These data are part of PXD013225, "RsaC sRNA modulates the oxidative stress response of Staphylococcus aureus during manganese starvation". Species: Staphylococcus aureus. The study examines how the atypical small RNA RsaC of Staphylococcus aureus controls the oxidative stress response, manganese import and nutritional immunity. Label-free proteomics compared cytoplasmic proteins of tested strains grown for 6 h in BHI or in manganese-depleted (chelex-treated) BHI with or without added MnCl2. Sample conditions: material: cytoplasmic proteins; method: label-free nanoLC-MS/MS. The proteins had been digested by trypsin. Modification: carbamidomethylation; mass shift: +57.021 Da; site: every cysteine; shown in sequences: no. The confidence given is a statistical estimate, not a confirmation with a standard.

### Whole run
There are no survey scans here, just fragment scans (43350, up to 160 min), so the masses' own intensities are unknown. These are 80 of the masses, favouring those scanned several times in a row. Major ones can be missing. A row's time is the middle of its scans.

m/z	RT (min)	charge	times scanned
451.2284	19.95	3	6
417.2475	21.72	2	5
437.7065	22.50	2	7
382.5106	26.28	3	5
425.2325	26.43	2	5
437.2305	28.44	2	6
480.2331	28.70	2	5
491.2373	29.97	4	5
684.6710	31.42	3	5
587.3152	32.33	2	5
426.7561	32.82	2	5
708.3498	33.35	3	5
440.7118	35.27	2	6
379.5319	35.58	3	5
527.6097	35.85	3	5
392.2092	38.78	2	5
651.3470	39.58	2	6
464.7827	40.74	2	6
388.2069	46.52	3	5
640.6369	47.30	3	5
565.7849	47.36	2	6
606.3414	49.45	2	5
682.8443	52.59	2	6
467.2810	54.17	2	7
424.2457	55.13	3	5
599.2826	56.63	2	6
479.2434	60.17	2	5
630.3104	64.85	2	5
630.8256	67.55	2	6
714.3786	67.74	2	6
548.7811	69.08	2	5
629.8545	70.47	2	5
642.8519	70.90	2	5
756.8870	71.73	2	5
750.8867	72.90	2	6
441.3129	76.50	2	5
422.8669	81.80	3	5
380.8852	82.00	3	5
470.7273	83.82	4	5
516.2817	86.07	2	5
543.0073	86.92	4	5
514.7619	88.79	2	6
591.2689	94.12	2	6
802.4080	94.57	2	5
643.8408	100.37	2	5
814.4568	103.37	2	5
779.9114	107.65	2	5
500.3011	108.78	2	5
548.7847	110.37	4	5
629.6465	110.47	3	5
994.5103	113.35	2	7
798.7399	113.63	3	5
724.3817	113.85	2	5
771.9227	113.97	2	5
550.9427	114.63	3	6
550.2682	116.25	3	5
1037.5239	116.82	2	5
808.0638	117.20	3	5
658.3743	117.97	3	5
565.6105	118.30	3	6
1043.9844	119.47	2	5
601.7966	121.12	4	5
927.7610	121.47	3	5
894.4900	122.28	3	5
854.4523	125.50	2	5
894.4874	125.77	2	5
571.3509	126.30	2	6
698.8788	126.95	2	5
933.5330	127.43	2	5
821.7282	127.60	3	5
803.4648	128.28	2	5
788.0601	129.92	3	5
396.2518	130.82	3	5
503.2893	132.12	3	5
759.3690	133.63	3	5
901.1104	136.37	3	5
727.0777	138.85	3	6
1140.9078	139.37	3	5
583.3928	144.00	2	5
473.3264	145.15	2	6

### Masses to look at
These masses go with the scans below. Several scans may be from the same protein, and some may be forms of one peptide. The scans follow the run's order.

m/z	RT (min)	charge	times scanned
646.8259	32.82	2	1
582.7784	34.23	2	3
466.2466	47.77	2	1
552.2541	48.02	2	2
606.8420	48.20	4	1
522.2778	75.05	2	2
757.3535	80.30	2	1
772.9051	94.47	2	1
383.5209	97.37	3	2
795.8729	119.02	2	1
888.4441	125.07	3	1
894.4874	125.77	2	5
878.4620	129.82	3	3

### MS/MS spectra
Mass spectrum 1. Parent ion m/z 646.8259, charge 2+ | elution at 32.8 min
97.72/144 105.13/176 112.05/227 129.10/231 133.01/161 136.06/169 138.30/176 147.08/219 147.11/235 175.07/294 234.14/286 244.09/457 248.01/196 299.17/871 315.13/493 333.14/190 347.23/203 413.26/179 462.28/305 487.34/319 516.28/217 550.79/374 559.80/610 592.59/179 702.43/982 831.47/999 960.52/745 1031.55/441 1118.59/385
Annotation: y1 +K at 147.11, y4 +AIR at 487.34, y6 +TN at 702.43, y7 +E at 831.47, y8 +E at 960.52, y9 +A at 1031.55, y9²⁺ at 516.28, y10 +S at 1118.59, y10²⁺ at 559.80, b2 +SS at 175.07, b4 +SA at 333.14, y1-H2O at 129.10, y10-H2O²⁺ at 550.79, b3-H2O at 244.09, b4-H2O at 315.13, a2 at 147.08, internal NAI at 299.17
Hits:
#1 SSSAEETNAIRK (prob. 99%)

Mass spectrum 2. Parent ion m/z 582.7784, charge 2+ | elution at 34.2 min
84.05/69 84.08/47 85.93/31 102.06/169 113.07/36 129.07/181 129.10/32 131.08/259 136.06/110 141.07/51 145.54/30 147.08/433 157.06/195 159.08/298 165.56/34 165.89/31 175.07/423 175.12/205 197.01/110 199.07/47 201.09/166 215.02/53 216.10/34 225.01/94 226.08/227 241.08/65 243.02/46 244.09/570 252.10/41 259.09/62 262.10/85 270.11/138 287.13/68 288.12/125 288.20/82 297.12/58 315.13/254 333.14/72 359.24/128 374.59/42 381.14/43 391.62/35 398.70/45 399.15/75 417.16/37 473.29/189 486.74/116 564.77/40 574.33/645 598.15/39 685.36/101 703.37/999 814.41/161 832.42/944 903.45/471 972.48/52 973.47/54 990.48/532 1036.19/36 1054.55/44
Compared with scan 1, the neutral mass is about 128.10 Da lighter. The peaks in common include scan 1's b2 and b4. Shifted by that mass: scan 1's y4 to 359.24 (y3 here), y6 to 574.33 (y5 here), y7 to 703.37 (y6 here), y8 to 832.42 (y7 here), y9 to 903.45 (y8 here).
Annotation: y1 +R at 175.12, y2 +I at 288.20, y3 +A at 359.24, y4 +N at 473.29, y5 +T at 574.33, y6 +E at 703.37, y7 +E at 832.42, y8 +A at 903.45, y9 +S at 990.48, b2 +SS at 175.07, b3 +S at 262.10, b4 +A at 333.14, y6-H2O at 685.36, y9-H2O at 972.48, y9-H2O²⁺ at 486.74, b2-H2O at 157.06, b3-H2O at 244.09, b4-H2O at 315.13, a2 at 147.08, internal SA-CO at 131.08, internal SA-H2O at 141.07, internal SA at 159.08, internal AE at 201.09, internal TN at 216.10, internal EE-H2O at 241.08, internal EE at 259.09, internal SAE-H2O at 270.11, internal TNA at 287.13, internal SAE at 288.12, internal SAEE at 417.16, imm(E-H2O) at 84.05, imm(E) at 102.06
Hits:
#1 SSSAEETNAIR (prob. 99%)

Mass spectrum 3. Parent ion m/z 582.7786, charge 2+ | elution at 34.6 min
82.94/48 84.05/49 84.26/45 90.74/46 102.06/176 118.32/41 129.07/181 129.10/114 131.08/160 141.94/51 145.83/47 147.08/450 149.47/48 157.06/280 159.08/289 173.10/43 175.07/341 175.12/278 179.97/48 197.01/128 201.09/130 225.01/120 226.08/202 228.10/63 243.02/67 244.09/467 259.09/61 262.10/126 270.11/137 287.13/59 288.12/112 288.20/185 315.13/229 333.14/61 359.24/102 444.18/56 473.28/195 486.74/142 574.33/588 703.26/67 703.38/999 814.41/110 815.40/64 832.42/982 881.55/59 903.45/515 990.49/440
Same precursor as scan 2 and at about the same time. Shared peaks include that scan's y2, y3, y4, y5, y6, y7, y8 and y9.
Annotation: y1 +R at 175.12, y2 +I at 288.20, y3 +A at 359.24, y4 +N at 473.28, y5 +T at 574.33, y6 +E at 703.38, y7 +E at 832.42, y8 +A at 903.45, y9 +S at 990.49, b2 +SS at 175.07, b3 +S at 262.10, b4 +A at 333.14, y7-H2O at 814.41, y9-H2O²⁺ at 486.74, b2-H2O at 157.06, b3-H2O at 244.09, b4-H2O at 315.13, b5-H2O at 444.18, a2 at 147.08, internal SA-CO at 131.08, internal SA at 159.08, internal AE at 201.09, internal EE at 259.09, internal SAE-H2O at 270.11, internal TNA at 287.13, internal SAE at 288.12, imm(E-H2O) at 84.05, imm(E) at 102.06
Hits:
#1 SSSAEETNAIR (prob. 99%)

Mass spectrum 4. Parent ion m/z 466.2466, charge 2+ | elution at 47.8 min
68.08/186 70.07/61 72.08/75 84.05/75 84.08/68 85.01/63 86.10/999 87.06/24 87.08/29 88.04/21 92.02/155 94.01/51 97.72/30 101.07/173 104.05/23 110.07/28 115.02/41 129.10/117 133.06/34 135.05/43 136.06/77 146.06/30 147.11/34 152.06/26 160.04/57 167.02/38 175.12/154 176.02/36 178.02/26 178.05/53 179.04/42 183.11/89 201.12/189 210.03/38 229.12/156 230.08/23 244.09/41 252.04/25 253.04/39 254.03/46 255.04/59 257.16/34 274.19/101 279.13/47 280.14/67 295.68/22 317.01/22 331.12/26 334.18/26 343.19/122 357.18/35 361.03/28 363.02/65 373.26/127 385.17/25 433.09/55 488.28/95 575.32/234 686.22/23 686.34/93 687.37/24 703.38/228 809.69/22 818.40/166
Annotation: y1 +R at 175.12, y2 +V at 274.19, y3 +V at 373.26, y4 +D at 488.28, y5 +S at 575.32, y6 +Q at 703.38, y7 +D at 818.40, b2 +LD at 229.12, b3 +Q at 357.18, y2-NH3 at 257.16, y6-H2O²⁺ at 343.19, a2 at 201.12, internal DQ at 244.09, imm(V) at 72.08, imm(Q-NH3) at 84.05, imm(L/I) at 86.10, imm(D) at 88.04, imm(Q) at 101.07
Hits:
#1 LDQSDVVR (prob. 99%)

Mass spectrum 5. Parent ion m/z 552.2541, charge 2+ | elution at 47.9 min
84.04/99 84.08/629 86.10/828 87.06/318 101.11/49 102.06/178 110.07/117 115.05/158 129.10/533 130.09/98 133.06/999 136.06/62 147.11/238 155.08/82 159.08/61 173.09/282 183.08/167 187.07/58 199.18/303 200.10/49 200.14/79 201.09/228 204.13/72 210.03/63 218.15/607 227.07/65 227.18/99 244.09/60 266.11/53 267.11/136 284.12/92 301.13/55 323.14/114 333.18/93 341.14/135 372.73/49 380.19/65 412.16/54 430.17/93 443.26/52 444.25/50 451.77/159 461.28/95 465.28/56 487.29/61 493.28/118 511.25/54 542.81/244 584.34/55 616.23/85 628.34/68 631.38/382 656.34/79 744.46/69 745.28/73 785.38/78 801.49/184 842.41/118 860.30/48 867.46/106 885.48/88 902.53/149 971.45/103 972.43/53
Annotation: y1 +N at 133.06, b2 +II at 227.18, b4 +EH at 493.28, b5 +Y at 656.34, b6 +E at 785.38, b7 +G at 842.41, b8 +E at 971.45, y1-H2O at 115.05, y2-H2O at 244.09, a2 at 199.18, a4 at 465.28, a5 at 628.34, internal IEH at 380.19, internal EHY-H2O at 412.16, internal EHY at 430.17, imm(E-H2O) at 84.04, imm(L/I) at 86.10, imm(N) at 87.06, imm(E) at 102.06, imm(H) at 110.07
Hits:
#1 IIEHYEGEN (prob. 99%)
Probable co-eluting peptide: EATGLGLKDAK, charge 2, m/z 551.81; its peaks: y1 at 147.11, b2 at 201.09, y2 at 218.15, y3 at 333.18, y4 at 461.28, y6 at 631.38, y7 at 744.46, y8 at 801.49, y9 at 902.53

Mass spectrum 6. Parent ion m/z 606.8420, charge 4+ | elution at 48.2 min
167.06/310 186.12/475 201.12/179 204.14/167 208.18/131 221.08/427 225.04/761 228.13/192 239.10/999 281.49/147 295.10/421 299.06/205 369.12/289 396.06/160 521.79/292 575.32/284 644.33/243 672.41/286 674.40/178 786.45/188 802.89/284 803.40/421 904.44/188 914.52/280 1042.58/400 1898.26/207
Annotation: no assignments
Hits: unidentified

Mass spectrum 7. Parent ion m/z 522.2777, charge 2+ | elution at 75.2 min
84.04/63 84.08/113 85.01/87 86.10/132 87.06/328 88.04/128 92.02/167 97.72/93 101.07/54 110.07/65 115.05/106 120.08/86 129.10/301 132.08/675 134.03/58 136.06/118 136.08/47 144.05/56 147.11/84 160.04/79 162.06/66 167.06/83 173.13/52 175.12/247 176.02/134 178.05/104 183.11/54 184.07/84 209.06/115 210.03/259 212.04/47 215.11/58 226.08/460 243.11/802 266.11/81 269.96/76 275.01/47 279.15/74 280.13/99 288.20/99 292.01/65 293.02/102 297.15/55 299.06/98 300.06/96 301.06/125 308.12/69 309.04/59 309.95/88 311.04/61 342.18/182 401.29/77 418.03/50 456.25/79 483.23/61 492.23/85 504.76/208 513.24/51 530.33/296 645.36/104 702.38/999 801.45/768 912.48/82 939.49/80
Annotation: y1 +R at 175.12, y2 +L at 288.20, y3 +L at 401.29, y4 +E at 530.33, y5 +D at 645.36, y6 +G at 702.38, y7 +V at 801.45, b2 +NQ at 243.11, b3 +V at 342.18, y8-NH3 at 912.48, y8-H2O²⁺ at 456.25, b2-NH3 at 226.08, a1 at 87.06, a2 at 215.11, imm(E-H2O) at 84.04, imm(L/I) at 86.10, imm(D) at 88.04, imm(Q) at 101.07
Hits:
#1 NQVGDELLR (prob. 99%)

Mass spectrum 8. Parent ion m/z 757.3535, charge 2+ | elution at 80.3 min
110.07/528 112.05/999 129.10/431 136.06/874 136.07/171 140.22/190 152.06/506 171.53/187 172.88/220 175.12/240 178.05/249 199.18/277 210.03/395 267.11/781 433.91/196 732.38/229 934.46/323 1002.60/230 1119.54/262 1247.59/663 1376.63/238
Annotation: y1 +R at 175.12, y7 at 732.38, y9 +AM at 934.46, y11 +NA at 1119.54, y12 +Q at 1247.59, y13 +E at 1376.63, b2 +HE at 267.11, imm(H) at 110.07
Hits:
#1 HEQNAAMMAQGIGR (prob. 90%)

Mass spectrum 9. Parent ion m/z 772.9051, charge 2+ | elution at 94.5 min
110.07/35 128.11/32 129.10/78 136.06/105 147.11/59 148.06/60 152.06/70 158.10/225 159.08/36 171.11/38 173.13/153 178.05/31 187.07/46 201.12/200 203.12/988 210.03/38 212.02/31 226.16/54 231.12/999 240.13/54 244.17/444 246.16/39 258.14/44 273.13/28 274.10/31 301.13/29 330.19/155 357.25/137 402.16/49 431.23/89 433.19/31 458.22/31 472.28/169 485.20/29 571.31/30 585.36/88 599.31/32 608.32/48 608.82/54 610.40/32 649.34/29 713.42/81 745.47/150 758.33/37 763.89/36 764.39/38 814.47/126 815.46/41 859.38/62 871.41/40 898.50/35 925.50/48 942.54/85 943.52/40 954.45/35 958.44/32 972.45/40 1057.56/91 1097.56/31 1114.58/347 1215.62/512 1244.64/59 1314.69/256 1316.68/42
Annotation: y1 +K at 147.11, y2 +P at 244.17, y3 +L at 357.25, y4 +D at 472.28, y5 +I at 585.36, y6 +Q at 713.42, y7 +T at 814.47, y9 +DQ at 1057.56, y10 +G at 1114.58, y11 +T at 1215.62, y11²⁺ at 608.32, y12 +V at 1314.69, b2 +MV at 231.12, b3 +V at 330.19, b4 +T at 431.23, y1-H2O at 129.10, y2-H2O at 226.16, y8-NH3 at 925.50, y10-NH3 at 1097.56, y11-H2O²⁺ at 599.31, y12-NH3²⁺ at 649.34, a2 at 203.12, precursor-H2O²⁺ at 763.89, precursor-NH3²⁺ at 764.39, internal TG at 159.08, internal VT-CO at 173.13, internal VT at 201.12, internal VTG-H2O at 240.13, internal VTG at 258.14, internal TGD at 274.10, internal TGDQ at 402.16, internal TQID at 458.22, y11²⁺+i at 608.82
Hits:
#1 MVVTGDQTQIDLPK (prob. 99%)

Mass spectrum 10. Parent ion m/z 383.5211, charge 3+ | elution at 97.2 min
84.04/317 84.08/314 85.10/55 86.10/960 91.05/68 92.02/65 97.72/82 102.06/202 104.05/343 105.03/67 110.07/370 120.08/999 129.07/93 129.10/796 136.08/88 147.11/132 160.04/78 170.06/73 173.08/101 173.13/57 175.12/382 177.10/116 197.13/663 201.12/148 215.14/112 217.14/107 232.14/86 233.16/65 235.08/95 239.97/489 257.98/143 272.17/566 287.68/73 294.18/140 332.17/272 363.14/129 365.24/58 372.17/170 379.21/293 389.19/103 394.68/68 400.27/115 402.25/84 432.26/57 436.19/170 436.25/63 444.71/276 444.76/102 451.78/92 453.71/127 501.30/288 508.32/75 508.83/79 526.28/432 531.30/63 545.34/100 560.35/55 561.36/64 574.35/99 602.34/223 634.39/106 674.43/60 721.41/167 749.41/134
Annotation: y1 +R at 175.12, y2 +G at 232.14, y3 +F at 379.21, y4 +F at 526.28, y5²⁺ +H at 332.17, y6²⁺ +N at 389.19, y7²⁺ +E at 453.71, y7-H2O²⁺ at 444.71, a1 at 102.06, a2 at 215.14, imm(E-H2O) at 84.04, imm(L/I) at 86.10, imm(H) at 110.07, imm(F) at 120.08
Hits:
#1 ELENHFFGR (prob. 99%)
Probable co-eluting peptide: FIRGGAFKPR, charge 3, m/z 383.56; its peaks: y2 at 272.17, y3 at 400.27, b5 at 531.30, b6 at 602.34, b7 at 749.41

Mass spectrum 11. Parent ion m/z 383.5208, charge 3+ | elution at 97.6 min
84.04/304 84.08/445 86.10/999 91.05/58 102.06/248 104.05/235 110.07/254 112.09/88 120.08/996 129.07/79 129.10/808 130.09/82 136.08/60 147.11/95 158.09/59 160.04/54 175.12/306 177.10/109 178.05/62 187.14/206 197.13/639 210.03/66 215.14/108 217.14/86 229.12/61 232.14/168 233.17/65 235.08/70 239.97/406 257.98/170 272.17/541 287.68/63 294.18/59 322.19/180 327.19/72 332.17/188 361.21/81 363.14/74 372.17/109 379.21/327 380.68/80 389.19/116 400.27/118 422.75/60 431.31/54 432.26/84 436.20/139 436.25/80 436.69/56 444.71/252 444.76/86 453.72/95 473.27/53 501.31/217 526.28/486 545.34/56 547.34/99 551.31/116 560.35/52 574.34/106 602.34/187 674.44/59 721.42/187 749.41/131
The same precursor as scan 10 and at about the same time. Shared peaks include that scan's y1, y2, y3, y4, y5²⁺, y6²⁺ and y7²⁺.
Annotation: y1 +R at 175.12, y2 +G at 232.14, y3 +F at 379.21, y4 +F at 526.28, y5²⁺ +H at 332.17, y6²⁺ +N at 389.19, y7²⁺ +E at 453.72, y1-NH3 at 158.09, y6-NH3²⁺ at 380.68, y7-H2O²⁺ at 444.71, a1 at 102.06, a2 at 215.14, imm(E-H2O) at 84.04, imm(L/I) at 86.10, imm(H) at 110.07, imm(R-NH3) at 112.09, imm(F) at 120.08
Hits:
#1 ELENHFFGR (prob. 99%)
Probable co-eluting peptide: FIRGGAFKPR, charge 3, m/z 383.56; its peaks: y2 at 272.17, y3 at 400.27, y4 at 547.34, b6 at 602.34, b7 at 749.41

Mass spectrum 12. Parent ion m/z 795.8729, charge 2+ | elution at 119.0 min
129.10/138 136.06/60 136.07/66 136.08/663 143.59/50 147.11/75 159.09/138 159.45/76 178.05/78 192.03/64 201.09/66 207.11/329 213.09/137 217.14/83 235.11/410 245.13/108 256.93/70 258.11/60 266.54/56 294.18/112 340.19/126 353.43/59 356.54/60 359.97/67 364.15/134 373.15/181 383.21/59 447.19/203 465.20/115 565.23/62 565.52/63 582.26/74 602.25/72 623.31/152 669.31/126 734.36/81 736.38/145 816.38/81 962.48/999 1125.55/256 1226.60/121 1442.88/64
Annotation: no assignments
Hits: no confident match
Seems to contain ions of: YAETYPELAEEFK, charge 2, m/z 795.37; its peaks: y1 at 147.11, b2 at 235.11, y2 at 294.18, b3 at 364.15, b4 at 465.20, y6 at 736.38, y8 at 962.48, y9 at 1125.55, y10 at 1226.60

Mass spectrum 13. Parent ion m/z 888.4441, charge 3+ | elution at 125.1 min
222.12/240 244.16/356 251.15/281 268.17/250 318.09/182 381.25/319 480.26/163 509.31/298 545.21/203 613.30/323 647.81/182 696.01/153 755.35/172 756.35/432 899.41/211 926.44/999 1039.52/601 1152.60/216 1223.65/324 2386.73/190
Annotation: y8 at 926.44, y9 +I at 1039.52, y10 +L at 1152.60, y11 +A at 1223.65, b3 +PGI at 268.17, b4 +I at 381.25, b5 +Q at 509.31, internal HL at 251.15
Hits:
#1 PGIIQIDDMNQSQALIGNNDEHLK (prob. 90%)

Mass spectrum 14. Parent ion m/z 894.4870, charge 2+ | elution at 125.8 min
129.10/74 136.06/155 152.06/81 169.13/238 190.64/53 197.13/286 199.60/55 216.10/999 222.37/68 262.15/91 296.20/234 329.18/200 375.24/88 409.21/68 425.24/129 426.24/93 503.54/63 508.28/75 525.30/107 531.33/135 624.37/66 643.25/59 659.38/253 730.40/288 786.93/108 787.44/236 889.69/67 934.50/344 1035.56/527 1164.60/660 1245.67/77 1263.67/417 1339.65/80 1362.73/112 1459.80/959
Annotation: y2 +SR at 262.15, y3 +I at 375.24, y5 +GV at 531.33, y7 +GA at 659.38, y8 +Q at 787.44, y9 +F at 934.50, y10 +T at 1035.56, y11 +E at 1164.60, y12 +V at 1263.67, y13 +V at 1362.73, y14 +P at 1459.80, y14²⁺ at 730.40, b2 +TN at 216.10, b3 +L at 329.18, b4 +P at 426.24, b5 +V at 525.30, b6 +V at 624.37, b4-NH3 at 409.21, b5-NH3 at 508.28, internal PV-CO at 169.13, internal PV at 197.13, internal PVV at 296.20, internal PVVE at 425.24
Hits:
#1 TNLPVVETFQGAGVISR (prob. 99%)

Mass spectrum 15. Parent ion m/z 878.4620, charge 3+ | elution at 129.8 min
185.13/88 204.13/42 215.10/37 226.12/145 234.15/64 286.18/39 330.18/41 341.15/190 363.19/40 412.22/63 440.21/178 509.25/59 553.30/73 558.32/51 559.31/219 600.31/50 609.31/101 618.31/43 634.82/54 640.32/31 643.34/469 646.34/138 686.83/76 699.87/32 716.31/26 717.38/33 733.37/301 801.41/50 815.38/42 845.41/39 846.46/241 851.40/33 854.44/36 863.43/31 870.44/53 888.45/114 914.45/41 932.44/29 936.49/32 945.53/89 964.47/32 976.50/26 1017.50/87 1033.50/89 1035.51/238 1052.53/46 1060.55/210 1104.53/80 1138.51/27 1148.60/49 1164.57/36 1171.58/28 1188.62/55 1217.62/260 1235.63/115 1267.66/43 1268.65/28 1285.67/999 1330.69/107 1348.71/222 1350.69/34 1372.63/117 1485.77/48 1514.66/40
Annotation: y2 +SK at 234.15, y3 +E at 363.19, y5 +PV at 559.31, y6 +S at 646.34, y7 +S at 733.37, y8 +I at 846.46, y9 +V at 945.53, y10 +D at 1060.55, y11 +Q at 1188.62, y12 +P at 1285.67, y12²⁺ at 643.34, y13²⁺ +I at 699.87, y14 +S at 1485.77, b2 +IA at 185.13, b3 +T at 286.18, b6 +SGK at 558.32, b9 +N[Deamidated]GA at 801.41, b10 +S at 888.45, b11 +F at 1035.51, b12 +I at 1148.60, b13 +S at 1235.63, b13²⁺ at 618.31, b14 +I at 1348.71, y11-NH3 at 1171.58, y12-H2O at 1267.66, y12-NH3 at 1268.65, y12-NH3²⁺ at 634.82, b5-H2O at 412.22, b10-H2O at 870.44, b11-H2O at 1017.50, b11-H2O²⁺ at 509.25, b13-H2O at 1217.62, b13-H2O²⁺ at 609.31, b14-H2O at 1330.69, internal DV at 215.10, internal PQ at 226.12, internal PQD at 341.15, internal PQDV at 440.21, internal PQDVI at 553.30
Hits:
#1 IATSGKN[Deamidated]GASFISIPQDVISSPVESK (prob. 95%)

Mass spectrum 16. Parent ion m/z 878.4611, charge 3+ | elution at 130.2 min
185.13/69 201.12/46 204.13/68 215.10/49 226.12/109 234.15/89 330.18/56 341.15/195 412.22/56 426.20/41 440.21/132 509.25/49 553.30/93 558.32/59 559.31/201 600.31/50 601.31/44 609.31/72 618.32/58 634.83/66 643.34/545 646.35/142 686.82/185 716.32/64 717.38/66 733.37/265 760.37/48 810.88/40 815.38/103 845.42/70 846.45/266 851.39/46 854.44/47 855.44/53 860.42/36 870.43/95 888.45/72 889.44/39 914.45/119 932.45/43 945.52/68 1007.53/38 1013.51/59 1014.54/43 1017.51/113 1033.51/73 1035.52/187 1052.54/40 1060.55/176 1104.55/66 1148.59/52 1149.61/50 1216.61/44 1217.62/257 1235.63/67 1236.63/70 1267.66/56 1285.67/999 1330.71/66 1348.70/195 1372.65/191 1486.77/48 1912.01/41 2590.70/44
Same precursor as scan 15 and at about the same time. Shared peaks include scan 15's y5, y6, y7, y8, y9, y10, y12 and y12²⁺.
Annotation: y2 +SK at 234.15, y5 +PVE at 559.31, y6 +S at 646.35, y7 +S at 733.37, y8 +I at 846.45, y9 +V at 945.52, y10 +D at 1060.55, y12 +PQ at 1285.67, y12²⁺ at 643.34, b2 +IA at 185.13, b6 at 558.32, b10 at 888.45, b11 +F at 1035.52, b12 +I at 1148.59, b13 +S at 1235.63, b13²⁺ at 618.32, b14 +I at 1348.70, y12-H2O at 1267.66, y12-NH3²⁺ at 634.83, y24-NH3²⁺ at 1216.61, b5-H2O at 412.22, b10-H2O at 870.43, b11-H2O at 1017.51, b11-H2O²⁺ at 509.25, b13-H2O at 1217.62, b13-H2O²⁺ at 609.31, b14-H2O at 1330.71, internal IS at 201.12, internal DV at 215.10, internal PQ at 226.12, internal PQD at 341.15, internal PQDV at 440.21, internal PQDVI at 553.30, b13+i at 1236.63
Hits:
#1 IATSGKN[Deamidated]GASFISIPQDVISSPVESK (prob. 90%)

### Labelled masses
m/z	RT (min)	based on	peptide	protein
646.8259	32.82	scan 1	SSSAEETNAIRK	ORF11
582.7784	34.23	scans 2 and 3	SSSAEETNAIR	ORF11
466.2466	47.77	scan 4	LDQSDVVR	ybeZ
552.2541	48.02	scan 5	IIEHYEGEN	ybeZ
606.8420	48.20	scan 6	unlabelled	-
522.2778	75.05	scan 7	NQVGDELLR	ORF11
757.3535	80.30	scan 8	HEQNAAMMAQGIGR	ORF11
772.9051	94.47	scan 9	MVVTGDQTQIDLPK	ybeZ
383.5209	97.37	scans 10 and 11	ELENHFFGR	ORF11
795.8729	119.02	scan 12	unlabelled	-
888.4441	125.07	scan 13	PGIIQIDDMNQSQALIGNNDEHLK	ybeZ
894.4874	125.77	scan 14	TNLPVVETFQGAGVISR	ORF11
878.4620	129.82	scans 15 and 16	IATSGKN[Deamidated]GASFISIPQDVISSPVESK	ORF11

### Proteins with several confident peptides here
- Scans 1, 2, 3, 7, 8, 10, 11, 14, 15 and 16: 7 peptides of ORF11 protein (ORF11, Q8GAX2). These scans cover residues 51-64, 149-174, 213-224, 229-254 and 260-268 of its 554 residues.
- Scans 4, 5, 9 and 13: 4 peptides of PhoH-like protein (ybeZ, W8UXD9). These scans cover residues 2-25, 256-269, 293-300 and 307-315 of its 315 residues.